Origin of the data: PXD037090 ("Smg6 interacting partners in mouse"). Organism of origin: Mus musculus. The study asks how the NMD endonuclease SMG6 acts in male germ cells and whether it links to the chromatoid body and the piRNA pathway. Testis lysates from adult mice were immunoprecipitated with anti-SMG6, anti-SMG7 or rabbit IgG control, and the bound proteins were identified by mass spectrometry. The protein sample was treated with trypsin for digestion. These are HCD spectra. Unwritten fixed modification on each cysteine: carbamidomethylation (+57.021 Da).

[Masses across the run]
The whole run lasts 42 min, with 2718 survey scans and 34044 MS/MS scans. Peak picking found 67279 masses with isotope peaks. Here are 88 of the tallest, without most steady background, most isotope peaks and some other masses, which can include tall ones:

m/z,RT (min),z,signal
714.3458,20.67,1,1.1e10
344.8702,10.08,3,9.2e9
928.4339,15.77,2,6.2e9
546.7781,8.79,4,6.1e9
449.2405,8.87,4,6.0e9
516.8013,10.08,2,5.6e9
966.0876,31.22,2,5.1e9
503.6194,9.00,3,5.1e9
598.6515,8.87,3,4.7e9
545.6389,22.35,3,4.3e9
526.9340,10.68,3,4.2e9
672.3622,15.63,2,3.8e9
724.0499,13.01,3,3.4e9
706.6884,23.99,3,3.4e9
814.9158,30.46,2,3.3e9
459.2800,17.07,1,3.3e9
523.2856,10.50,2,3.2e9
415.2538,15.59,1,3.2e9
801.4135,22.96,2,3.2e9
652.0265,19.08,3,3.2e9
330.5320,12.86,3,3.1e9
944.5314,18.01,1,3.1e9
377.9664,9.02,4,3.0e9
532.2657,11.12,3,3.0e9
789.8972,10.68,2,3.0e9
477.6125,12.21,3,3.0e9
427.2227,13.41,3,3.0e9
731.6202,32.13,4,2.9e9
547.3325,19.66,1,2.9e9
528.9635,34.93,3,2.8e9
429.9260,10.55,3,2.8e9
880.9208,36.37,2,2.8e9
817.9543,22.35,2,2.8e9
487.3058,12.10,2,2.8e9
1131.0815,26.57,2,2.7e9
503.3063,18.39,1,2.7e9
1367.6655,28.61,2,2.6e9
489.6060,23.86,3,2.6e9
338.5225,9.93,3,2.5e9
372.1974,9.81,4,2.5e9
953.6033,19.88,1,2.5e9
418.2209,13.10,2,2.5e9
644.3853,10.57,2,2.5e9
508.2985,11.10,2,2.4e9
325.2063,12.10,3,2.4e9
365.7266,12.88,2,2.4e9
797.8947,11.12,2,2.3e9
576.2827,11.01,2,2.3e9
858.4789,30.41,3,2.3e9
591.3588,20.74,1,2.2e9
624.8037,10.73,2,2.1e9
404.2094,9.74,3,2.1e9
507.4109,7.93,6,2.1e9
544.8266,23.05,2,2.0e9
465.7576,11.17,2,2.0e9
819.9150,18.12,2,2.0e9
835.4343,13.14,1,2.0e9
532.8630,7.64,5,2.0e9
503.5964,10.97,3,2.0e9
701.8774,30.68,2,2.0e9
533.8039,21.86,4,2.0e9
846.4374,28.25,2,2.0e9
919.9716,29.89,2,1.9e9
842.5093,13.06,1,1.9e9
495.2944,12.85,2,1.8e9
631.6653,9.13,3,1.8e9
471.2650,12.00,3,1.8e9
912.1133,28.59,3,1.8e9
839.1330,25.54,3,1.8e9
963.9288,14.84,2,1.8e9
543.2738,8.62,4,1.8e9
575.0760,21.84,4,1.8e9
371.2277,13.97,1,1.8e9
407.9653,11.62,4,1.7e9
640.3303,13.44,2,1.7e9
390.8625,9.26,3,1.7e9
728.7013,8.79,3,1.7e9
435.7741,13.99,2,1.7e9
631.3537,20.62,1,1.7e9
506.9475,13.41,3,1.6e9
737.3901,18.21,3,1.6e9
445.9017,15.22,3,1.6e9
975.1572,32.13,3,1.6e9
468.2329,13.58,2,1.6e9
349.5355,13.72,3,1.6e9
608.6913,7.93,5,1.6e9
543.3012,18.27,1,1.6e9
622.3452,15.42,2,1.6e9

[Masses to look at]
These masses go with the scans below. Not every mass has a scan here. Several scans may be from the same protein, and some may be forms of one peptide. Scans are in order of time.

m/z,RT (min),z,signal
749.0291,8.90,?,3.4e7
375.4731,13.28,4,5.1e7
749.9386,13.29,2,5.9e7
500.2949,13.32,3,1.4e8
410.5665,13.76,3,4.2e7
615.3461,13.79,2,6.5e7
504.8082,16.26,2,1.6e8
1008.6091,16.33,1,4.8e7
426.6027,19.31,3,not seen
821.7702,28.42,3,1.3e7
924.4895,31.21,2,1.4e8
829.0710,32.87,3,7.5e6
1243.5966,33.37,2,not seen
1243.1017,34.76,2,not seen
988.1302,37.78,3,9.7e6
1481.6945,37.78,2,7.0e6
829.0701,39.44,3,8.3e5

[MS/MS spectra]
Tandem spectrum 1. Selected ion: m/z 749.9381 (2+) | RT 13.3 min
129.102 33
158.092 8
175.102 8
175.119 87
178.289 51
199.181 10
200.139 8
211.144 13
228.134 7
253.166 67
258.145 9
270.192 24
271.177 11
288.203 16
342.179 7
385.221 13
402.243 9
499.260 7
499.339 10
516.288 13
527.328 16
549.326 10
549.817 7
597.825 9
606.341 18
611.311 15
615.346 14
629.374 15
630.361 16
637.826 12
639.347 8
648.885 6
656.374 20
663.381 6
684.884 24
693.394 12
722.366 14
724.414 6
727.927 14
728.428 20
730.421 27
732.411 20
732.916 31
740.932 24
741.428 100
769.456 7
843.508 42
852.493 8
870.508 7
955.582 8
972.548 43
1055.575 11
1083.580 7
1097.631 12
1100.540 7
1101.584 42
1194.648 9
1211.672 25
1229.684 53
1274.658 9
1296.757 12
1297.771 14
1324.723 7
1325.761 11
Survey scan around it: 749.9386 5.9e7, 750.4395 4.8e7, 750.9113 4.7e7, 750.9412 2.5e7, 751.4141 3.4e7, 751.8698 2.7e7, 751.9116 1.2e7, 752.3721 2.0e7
Interpreted peaks:
* 175.12 = y(1)
* 288.20 = y(2)
* 402.24 = y(3)
* 516.29 = y(4)
* 629.37 = y(5)
* 730.42 = y(6)
* 843.51 = y(7)
* 972.55 = y(8)
* 1101.58 = y(9)
* 1229.68 = y(10)
* 615.35 = y(10)²⁺
* 693.39 = y(11)²⁺
* 270.19 = b(2)
* 527.33 = b(4)
* 656.37 = b(5)
* 769.46 = b(6)
* 870.51 = b(7)
* 1097.63 = b(9)
* 1211.67 = b(10)
* 606.34 = b(10)²⁺
* 158.09 = y(1)-NH3
* 271.18 = y(2)-NH3
* 385.22 = y(3)-NH3
* 499.26 = y(4)-NH3
* 1083.58 = y(9)-H2O
* 684.88 = y(11)-NH3²⁺
* 253.17 = b(2)-NH3
* 639.35 = b(5)-NH3
* 852.49 = b(7)-H2O
* 1194.65 = b(10)-NH3
* 597.83 = b(10)-NH3²⁺
* 499.34 = a(4)
* 740.93 = precursor-H2O²⁺
* 741.43 = precursor-NH3²⁺
* 200.14 = int(LN-CO)
* 228.13 = int(LN)
* 258.15 = int(KE)
* 342.18 = int(LNN)
Match: LRKEELTLNNIR
Probability: 99%
Source protein: ATP-dependent RNA helicase DDX25 (Ddx25, Q9QY15)

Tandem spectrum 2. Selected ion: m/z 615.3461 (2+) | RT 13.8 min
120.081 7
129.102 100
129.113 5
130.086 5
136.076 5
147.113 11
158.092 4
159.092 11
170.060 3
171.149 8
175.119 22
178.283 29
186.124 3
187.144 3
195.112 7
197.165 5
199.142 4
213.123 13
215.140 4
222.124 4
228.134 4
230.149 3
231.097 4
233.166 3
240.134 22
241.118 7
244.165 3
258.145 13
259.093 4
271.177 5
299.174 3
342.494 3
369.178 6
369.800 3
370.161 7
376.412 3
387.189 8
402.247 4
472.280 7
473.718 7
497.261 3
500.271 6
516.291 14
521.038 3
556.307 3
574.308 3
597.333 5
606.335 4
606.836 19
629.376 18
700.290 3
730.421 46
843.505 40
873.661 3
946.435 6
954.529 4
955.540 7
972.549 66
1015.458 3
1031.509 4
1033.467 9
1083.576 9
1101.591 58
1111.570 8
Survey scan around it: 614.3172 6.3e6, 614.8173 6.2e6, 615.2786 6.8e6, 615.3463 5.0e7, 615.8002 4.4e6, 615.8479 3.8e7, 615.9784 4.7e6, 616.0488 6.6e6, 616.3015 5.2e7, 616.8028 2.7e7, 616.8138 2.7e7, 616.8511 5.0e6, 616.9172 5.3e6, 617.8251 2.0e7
Relative to scan 1, this peptide measures about 269.18 Da lighter. Recurring here: scan 1's y(1), y(3), y(4), y(5), y(6), y(7), y(8) and y(9). Shifted by that mass: that scan's b(4) to 258.15 (b(2) here), b(5) to 387.19 (b(3) here), b(6) to 500.27 (b(4) here).
Interpreted peaks:
* 175.12 = y(1)
* 402.25 = y(3)
* 516.29 = y(4)
* 629.38 = y(5)
* 730.42 = y(6)
* 843.51 = y(7)
* 972.55 = y(8)
* 1101.59 = y(9)
* 258.15 = b(2)
* 387.19 = b(3)
* 500.27 = b(4)
* 158.09 = y(1)-NH3
* 271.18 = y(2)-NH3
* 954.53 = y(8)-H2O
* 1083.58 = y(9)-H2O
* 240.13 = b(2)-H2O
* 241.12 = b(2)-NH3
* 369.18 = b(3)-H2O
* 370.16 = b(3)-NH3
* 230.15 = a(2)
* 472.28 = a(4)
* 606.84 = precursor-NH3²⁺
* 187.14 = int(LT-CO)
* 215.14 = int(LT)
* 228.13 = int(LN)
* 231.10 = int(EE-CO)
* 259.09 = int(EE)
* 129.11 = immonium R
Match: KEELTLNNIR
Probability: 99%
Source protein: ATP-dependent RNA helicase DDX25 (Ddx25, Q9QY15)

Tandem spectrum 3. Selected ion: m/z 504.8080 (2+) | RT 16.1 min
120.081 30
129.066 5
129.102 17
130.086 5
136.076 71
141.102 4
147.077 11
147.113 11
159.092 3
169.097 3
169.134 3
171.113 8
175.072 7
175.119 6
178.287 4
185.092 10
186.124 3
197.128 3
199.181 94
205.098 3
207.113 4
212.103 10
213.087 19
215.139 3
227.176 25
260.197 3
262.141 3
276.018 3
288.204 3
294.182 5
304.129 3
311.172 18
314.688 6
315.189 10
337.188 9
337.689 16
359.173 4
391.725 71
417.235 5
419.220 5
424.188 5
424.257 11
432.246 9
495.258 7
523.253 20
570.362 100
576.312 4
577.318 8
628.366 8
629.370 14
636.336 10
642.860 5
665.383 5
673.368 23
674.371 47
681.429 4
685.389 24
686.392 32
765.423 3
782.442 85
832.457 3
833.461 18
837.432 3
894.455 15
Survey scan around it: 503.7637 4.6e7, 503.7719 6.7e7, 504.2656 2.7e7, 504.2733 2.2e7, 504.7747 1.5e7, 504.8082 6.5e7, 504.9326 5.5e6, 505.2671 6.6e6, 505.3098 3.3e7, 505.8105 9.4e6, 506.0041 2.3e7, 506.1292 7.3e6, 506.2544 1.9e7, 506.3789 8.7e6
Interpreted peaks:
* 147.11 = y(1)
* 260.20 = y(2)
* 570.36 = y(5)
* 685.39 = y(6)
* 782.44 = y(7)
* 391.73 = y(7)²⁺
* 227.18 = b(2)
* 129.10 = y(1)-H2O
* 130.09 = y(1)-NH3
* 199.18 = a(2)
* 185.09 = int(PD-CO)
* 212.10 = int(PN)
* 213.09 = int(PD)
* 311.17 = int(PNV)
* 424.26 = int(PNVI)
* 523.25 = int(PDPNV)
* 636.34 = int(PDPNVI)
Match: IIPDPNVIK
Probability: 98%
Source protein: ATP-dependent RNA helicase DDX25 (Ddx25, Q9QY15)

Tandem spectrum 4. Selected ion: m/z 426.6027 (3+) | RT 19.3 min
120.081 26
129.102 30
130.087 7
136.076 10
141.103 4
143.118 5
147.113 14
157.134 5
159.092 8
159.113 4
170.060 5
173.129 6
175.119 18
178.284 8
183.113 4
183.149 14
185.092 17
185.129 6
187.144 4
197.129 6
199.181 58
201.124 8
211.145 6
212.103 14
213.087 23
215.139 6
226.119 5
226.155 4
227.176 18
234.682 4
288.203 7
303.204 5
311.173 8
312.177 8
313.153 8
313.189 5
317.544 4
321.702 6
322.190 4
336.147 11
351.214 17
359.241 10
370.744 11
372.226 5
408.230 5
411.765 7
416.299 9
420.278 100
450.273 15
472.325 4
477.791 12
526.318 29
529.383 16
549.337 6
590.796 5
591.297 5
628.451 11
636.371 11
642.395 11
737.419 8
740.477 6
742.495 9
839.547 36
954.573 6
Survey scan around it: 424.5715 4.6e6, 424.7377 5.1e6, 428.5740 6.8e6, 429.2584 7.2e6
Relative to scan 3, this peptide measures about 269.18 Da heavier. Recurring here: that scan's b(2). Shifted by that mass, divided by the ion's charge: that scan's y(1) to 416.30 (y(3) here), y(2) to 529.38 (y(4) here), y(5) to 839.55 (y(7) here), y(6) to 954.57 (y(8) here), y(7)²⁺ to 526.32 (y(9)²⁺ here).
Interpreted peaks:
* 175.12 = y(1)
* 288.20 = y(2)
* 416.30 = y(3)
* 529.38 = y(4)
* 628.45 = y(5)
* 742.50 = y(6)
* 839.55 = y(7)
* 420.28 = y(7)²⁺
* 954.57 = y(8)
* 477.79 = y(8)²⁺
* 526.32 = y(9)²⁺
* 351.21 = y(9)³⁺
* 227.18 = b(2)
* 411.77 = y(7)-NH3²⁺
* 199.18 = a(2)
* 183.15 = int(IP-CO)
* 185.09 = int(PD-CO)
* 211.15 = int(IP)
* 212.10 = int(PN)
* 213.09 = int(PD)
* 311.17 = int(PNV)
Match: IIPDPNVIKLR
Probability: 99%
Source protein: ATP-dependent RNA helicase DDX25 (Ddx25, Q9QY15)

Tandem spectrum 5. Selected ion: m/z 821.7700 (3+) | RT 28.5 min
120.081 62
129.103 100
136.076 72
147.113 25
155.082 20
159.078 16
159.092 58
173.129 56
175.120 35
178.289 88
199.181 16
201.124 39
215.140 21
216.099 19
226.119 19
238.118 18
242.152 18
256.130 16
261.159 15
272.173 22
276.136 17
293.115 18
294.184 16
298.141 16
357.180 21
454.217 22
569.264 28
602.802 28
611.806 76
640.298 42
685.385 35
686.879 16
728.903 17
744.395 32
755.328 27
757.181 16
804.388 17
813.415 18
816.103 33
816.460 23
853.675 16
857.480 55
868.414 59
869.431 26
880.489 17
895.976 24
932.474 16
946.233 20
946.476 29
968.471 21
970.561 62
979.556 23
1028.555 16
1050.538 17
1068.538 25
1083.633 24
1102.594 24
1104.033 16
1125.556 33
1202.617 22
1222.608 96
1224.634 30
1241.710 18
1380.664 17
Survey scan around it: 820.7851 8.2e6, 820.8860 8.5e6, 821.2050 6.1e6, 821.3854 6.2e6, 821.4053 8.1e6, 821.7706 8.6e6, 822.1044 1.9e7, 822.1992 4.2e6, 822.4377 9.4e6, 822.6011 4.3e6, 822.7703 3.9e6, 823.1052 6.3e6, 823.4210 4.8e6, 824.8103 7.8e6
Interpreted peaks:
* 147.11 = y(1)
* 294.18 = y(2)
* 454.22 = y(3)
* 640.30 = y(4)
* 755.33 = y(5)
* 868.41 = y(6)
* 1068.54 = y(8)
* 1125.56 = y(9)
* 1222.61 = y(10)
* 611.81 = y(10)²⁺
* 1380.66 = y(12)
* 159.08 = b(2)
* 744.40 = b(7)
* 857.48 = b(8)
* 970.56 = b(9)
* 1083.63 = b(10)
* 1241.71 = b(12)
* 129.10 = y(1)-H2O
* 1050.54 = y(8)-H2O
* 602.80 = y(10)-H2O²⁺
* 979.56 = y(17)-H2O²⁺
* 816.10 = precursor-NH3³⁺
* 155.08 = int(PG)
* 173.13 = int(VT-CO)
* 201.12 = int(VT)
* 238.12 = int(GTP-H2O)
* 242.15 = int(QI)
* 256.13 = int(GTP)
* 357.18 = int(TPGT)
* 120.08 = immonium F
* 159.09 = immonium W
Match: GTEVTKQIIIGTPGTVLDWCFK
Probability: 99%
Source protein: ATP-dependent RNA helicase DDX25 (Ddx25, Q9QY15)

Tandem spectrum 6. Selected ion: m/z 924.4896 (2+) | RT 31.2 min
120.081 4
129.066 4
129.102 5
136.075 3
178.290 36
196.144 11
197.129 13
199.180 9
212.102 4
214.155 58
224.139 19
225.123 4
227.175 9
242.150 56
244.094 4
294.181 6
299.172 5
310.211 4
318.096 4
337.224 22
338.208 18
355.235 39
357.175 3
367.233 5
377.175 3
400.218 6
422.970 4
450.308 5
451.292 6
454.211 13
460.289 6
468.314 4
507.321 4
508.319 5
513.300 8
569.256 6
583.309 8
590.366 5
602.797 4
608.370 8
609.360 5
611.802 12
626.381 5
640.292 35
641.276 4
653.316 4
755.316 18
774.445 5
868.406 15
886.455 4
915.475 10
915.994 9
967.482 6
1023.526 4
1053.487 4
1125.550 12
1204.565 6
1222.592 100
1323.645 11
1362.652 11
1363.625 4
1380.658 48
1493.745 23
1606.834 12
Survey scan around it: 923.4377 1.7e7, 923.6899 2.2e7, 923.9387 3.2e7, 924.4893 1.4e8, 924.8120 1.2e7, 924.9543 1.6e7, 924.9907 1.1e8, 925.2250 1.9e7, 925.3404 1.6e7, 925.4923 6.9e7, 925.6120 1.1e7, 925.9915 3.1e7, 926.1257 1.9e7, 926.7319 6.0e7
Against scan 5, the neutral mass is about 615.32 Da lighter. The peaks in common include that scan's y(3), y(4), y(5), y(6), y(9), y(10), y(10)²⁺ and y(12). Shifted by that mass: that scan's b(8) to 242.15 (b(2) here), b(9) to 355.24 (b(3) here), b(10) to 468.31 (b(4) here), b(12) to 626.38 (b(6) here).
Interpreted peaks:
* 294.18 = y(2)
* 454.21 = y(3)
* 640.29 = y(4)
* 755.32 = y(5)
* 868.41 = y(6)
* 967.48 = y(7)
* 1125.55 = y(9)
* 1222.59 = y(10)
* 611.80 = y(10)²⁺
* 1323.65 = y(11)
* 1380.66 = y(12)
* 1493.75 = y(13)
* 1606.83 = y(14)
* 242.15 = b(2)
* 355.24 = b(3)
* 468.31 = b(4)
* 626.38 = b(6)
* 129.10 = y(1)-H2O
* 1204.57 = y(10)-H2O
* 602.80 = y(10)-H2O²⁺
* 653.32 = y(11)-H2O²⁺
* 1362.65 = y(12)-H2O
* 1363.63 = y(12)-NH3
* 224.14 = b(2)-H2O
* 225.12 = b(2)-NH3
* 337.22 = b(3)-H2O
* 338.21 = b(3)-NH3
* 450.31 = b(4)-H2O
* 451.29 = b(4)-NH3
* 507.32 = b(5)-H2O
* 508.32 = b(5)-NH3
* 608.37 = b(6)-H2O
* 609.36 = b(6)-NH3
* 214.16 = a(2)
* 915.48 = precursor-H2O²⁺
* 199.18 = int(II-CO)
* 227.18 = int(II)
* 357.18 = int(TPGT)
* 583.31 = int(PGTVLD)
* 120.08 = immonium F
Match: QIIIGTPGTVLDWCFK
Probability: 99%
Source protein: ATP-dependent RNA helicase DDX25 (Ddx25, Q9QY15)

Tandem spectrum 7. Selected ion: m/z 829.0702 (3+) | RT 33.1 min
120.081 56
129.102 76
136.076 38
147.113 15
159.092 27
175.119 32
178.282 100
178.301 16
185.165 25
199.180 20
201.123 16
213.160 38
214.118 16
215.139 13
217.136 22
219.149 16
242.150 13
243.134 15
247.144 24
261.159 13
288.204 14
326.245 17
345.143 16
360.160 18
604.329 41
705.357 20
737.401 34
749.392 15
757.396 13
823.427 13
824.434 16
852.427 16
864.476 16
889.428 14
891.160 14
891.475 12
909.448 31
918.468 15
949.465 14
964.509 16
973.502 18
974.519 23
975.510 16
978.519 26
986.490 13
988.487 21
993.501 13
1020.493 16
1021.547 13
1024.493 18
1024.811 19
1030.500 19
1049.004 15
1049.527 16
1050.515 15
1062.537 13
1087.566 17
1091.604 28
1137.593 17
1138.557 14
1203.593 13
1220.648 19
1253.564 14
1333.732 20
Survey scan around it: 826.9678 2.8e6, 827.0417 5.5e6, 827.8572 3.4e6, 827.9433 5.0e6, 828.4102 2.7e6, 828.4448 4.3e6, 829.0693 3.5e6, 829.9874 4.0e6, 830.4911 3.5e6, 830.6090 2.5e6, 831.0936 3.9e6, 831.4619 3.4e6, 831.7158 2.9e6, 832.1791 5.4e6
Interpreted peaks:
* 175.12 = y(1)
* 288.20 = y(2)
* 705.36 = y(6)
* 852.43 = y(7)
* 909.45 = y(8)
* 1138.56 = y(10)
* 1253.56 = y(11)
* 247.14 = b(2)
* 889.43 = b(8)
* 988.49 = b(9)
* 1020.49 = y(9)-NH3
* 219.15 = a(2)
* 345.14 = int(DTQ)
* 360.16 = int(MID)
* 120.08 = immonium F
Match: VFVLDEADVMIDTQGFSDQSIR
Probability: 90%
Source protein: ATP-dependent RNA helicase DDX25 (Ddx25, Q9QY15)
Probably co-isolated: LVLLELNFLPTTGTK [z=2] - y(1) 147.11, b(2) 213.16, b(3) 326.25, y(6) 604.33, y(11) 1220.65, y(12) 1333.73

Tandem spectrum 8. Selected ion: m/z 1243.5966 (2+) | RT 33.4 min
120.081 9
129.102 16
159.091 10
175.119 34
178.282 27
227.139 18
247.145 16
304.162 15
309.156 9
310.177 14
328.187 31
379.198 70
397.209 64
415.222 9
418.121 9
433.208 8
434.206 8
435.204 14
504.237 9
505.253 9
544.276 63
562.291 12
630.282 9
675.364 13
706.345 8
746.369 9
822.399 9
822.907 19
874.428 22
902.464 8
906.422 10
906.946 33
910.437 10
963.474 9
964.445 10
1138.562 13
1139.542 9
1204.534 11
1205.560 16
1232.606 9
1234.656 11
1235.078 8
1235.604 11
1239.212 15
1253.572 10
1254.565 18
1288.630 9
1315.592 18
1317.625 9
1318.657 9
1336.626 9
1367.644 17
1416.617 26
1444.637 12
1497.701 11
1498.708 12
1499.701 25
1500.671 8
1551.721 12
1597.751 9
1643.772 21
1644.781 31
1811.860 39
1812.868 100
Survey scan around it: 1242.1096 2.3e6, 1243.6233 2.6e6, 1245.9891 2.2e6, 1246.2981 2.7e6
Relative to scan 7, this peptide measures about 0.99 Da heavier. Recurring here: that scan's b(2) and y(1). Shifted by that mass: scan 7's y(6) to 706.35, y(8) to 910.44, y(10) to 1139.54, y(11) to 1254.57.
Interpreted peaks:
* 175.12 = y(1)
* 706.35 = y(6)
* 910.44 = y(8)
* 1139.54 = y(10)
* 1254.57 = y(11)
* 1367.64 = y(12)
* 1498.71 = y(13)
* 1597.75 = y(14)
* 247.15 = b(2)
* 1232.61 = b(11)
* 1235.08 = precursor-NH3²⁺
* 120.08 = immonium F
Match: VFVLDEADVMIDTQGFSDQ[Deamidated]SIR
Probability: 85%
Source protein: ATP-dependent RNA helicase DDX25 (Ddx25, Q9QY15)

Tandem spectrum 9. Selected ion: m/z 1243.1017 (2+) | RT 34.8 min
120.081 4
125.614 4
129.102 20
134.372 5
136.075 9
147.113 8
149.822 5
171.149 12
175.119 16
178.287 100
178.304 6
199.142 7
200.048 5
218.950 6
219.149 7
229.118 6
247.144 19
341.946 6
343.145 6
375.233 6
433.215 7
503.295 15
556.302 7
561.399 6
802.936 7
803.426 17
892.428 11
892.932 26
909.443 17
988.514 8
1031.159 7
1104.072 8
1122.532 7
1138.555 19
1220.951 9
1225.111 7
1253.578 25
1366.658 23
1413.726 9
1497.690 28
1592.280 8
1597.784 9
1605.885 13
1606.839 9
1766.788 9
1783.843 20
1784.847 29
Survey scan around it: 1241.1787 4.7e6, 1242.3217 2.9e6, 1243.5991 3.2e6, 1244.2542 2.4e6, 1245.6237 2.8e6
Same neutral mass as scan 7, in a different charge state, but 2 min later. Recurring here: that scan's b(2), y(1), y(8), y(10) and y(11).
Interpreted peaks:
* 175.12 = y(1)
* 375.23 = y(3)
* 503.30 = y(4)
* 909.44 = y(8)
* 1138.56 = y(10)
* 1253.58 = y(11)
* 1366.66 = y(12)
* 1497.69 = y(13)
* 247.14 = b(2)
* 892.43 = y(8)-NH3
* 219.15 = a(2)
* 120.08 = immonium F
Match: VFVLDEADVMIDTQGFSDQSIR
Probability: 90%
Source protein: ATP-dependent RNA helicase DDX25 (Ddx25, Q9QY15)

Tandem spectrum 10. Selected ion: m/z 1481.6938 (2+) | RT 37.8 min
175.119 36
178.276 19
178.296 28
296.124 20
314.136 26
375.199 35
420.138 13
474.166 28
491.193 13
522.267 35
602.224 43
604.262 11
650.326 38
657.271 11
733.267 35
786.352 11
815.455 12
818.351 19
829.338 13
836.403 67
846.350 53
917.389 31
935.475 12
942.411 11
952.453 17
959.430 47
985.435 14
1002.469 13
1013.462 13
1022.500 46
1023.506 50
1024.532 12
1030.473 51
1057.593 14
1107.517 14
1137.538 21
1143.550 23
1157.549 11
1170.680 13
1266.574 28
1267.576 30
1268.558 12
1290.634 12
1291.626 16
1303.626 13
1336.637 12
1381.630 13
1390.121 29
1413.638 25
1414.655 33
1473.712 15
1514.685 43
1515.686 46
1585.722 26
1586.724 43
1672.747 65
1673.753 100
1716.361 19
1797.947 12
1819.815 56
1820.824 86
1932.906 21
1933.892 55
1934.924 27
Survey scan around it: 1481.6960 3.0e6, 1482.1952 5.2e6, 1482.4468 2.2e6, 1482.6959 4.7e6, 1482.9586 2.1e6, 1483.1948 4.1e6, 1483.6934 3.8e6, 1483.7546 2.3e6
Interpreted peaks:
* 175.12 = y(1)
* 375.20 = y(3)
* 522.27 = y(4)
* 650.33 = y(5)
* 836.40 = y(6)
* 935.48 = y(7)
* 1022.50 = y(8)
* 1137.54 = y(9)
* 1266.57 = y(10)
* 1413.64 = y(11)
* 1514.69 = y(12)
* 1585.72 = y(13)
* 1672.75 = y(14)
* 1819.82 = y(15)
* 1932.91 = y(16)
* 1023.51 = y(17)²⁺
* 786.35 = b(7)
* 917.39 = b(8)
* 1030.47 = b(9)
* 1143.55 = b(10)
* 1290.63 = b(11)
* 1013.46 = b(9)-NH3
* 1002.47 = a(9)
* 296.12 = int(PSE-H2O)
* 314.14 = int(PSE)
* 420.14 = int(CQM)
* 474.17 = int(PSEC)
* 602.22 = int(PSECQ)
* 733.27 = int(PSECQM)
* 1267.58 = y(10) 13C
* 1515.69 = y(12) 13C
* 1586.72 = y(13) 13C
* 1673.75 = y(14) 13C
* 1820.82 = y(15) 13C
Match: ALPSECQMLLFSATFEDSVWQFAER
Probability: 99%
Source protein: ATP-dependent RNA helicase DDX25 (Ddx25, Q9QY15)

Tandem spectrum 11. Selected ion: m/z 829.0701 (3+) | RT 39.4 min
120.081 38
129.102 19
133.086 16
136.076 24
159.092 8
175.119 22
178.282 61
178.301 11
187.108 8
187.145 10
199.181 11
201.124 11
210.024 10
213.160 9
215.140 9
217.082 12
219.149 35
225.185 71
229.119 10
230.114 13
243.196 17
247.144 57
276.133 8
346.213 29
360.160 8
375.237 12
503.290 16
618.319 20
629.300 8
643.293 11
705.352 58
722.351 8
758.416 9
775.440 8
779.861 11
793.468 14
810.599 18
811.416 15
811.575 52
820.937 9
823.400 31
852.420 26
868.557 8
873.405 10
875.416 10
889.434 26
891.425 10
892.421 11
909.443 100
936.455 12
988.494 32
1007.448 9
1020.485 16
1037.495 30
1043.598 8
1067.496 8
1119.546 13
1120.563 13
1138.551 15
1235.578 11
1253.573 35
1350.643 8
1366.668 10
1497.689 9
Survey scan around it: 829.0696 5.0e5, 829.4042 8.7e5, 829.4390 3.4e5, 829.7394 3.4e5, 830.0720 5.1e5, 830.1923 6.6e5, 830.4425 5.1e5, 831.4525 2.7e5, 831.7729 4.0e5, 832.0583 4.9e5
Same precursor as scan 7, but 6 min later. Shared peaks include that scan's b(8), b(9), y(1), y(6), y(7), y(8), y(10) and y(11).
Interpreted peaks:
* 175.12 = y(1)
* 375.24 = y(3)
* 503.29 = y(4)
* 618.32 = y(5)
* 705.35 = y(6)
* 852.42 = y(7)
* 909.44 = y(8)
* 1037.50 = y(9)
* 1138.55 = y(10)
* 1253.57 = y(11)
* 1366.67 = y(12)
* 1497.69 = y(13)
* 247.14 = b(2)
* 346.21 = b(3)
* 889.43 = b(8)
* 988.49 = b(9)
* 1119.55 = b(10)
* 891.43 = y(8)-H2O
* 892.42 = y(8)-NH3
* 1020.49 = y(9)-NH3
* 1235.58 = y(11)-H2O
* 219.15 = a(2)
* 823.40 = precursor-NH3³⁺
* 201.12 = int(SI)
* 213.16 = int(VL)
* 217.08 = int(DT)
* 229.12 = int(LD)
* 230.11 = int(TQ)
* 360.16 = int(MID)
* 120.08 = immonium F
Match: VFVLDEADVMIDTQGFSDQSIR
Probability: 99%
Source protein: ATP-dependent RNA helicase DDX25 (Ddx25, Q9QY15)

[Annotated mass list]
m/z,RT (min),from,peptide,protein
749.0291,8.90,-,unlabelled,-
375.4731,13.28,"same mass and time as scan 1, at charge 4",LRKEELTLNNIR,Ddx25
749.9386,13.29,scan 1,LRKEELTLNNIR,Ddx25
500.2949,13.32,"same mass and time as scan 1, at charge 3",LRKEELTLNNIR,Ddx25
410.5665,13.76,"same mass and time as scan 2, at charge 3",KEELTLNNIR,Ddx25
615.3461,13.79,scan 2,KEELTLNNIR,Ddx25
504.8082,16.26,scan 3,IIPDPNVIK,Ddx25
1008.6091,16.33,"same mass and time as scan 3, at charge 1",IIPDPNVIK,Ddx25
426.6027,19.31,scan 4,IIPDPNVIKLR,Ddx25
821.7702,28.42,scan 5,GTEVTKQIIIGTPGTVLDWCFK,Ddx25
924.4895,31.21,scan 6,QIIIGTPGTVLDWCFK,Ddx25
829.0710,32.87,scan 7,VFVLDEADVMIDTQGFSDQSIR,Ddx25
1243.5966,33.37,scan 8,VFVLDEADVMIDTQGFSDQ[Deamidated]SIR,Ddx25
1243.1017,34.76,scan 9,VFVLDEADVMIDTQGFSDQSIR,Ddx25
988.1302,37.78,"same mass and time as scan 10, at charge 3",ALPSECQMLLFSATFEDSVWQFAER,Ddx25
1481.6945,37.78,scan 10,ALPSECQMLLFSATFEDSVWQFAER,Ddx25
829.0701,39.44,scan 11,VFVLDEADVMIDTQGFSDQSIR,Ddx25

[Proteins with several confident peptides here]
- Scans 1, 2, 3, 4, 5, 6, 7, 8, 9, 10 and 11: 8 peptides of ATP-dependent RNA helicase DDX25 (Ddx25, Q9QY15). These scans cover residues 212-233, 244-265 and 269-314 of its 484 residues.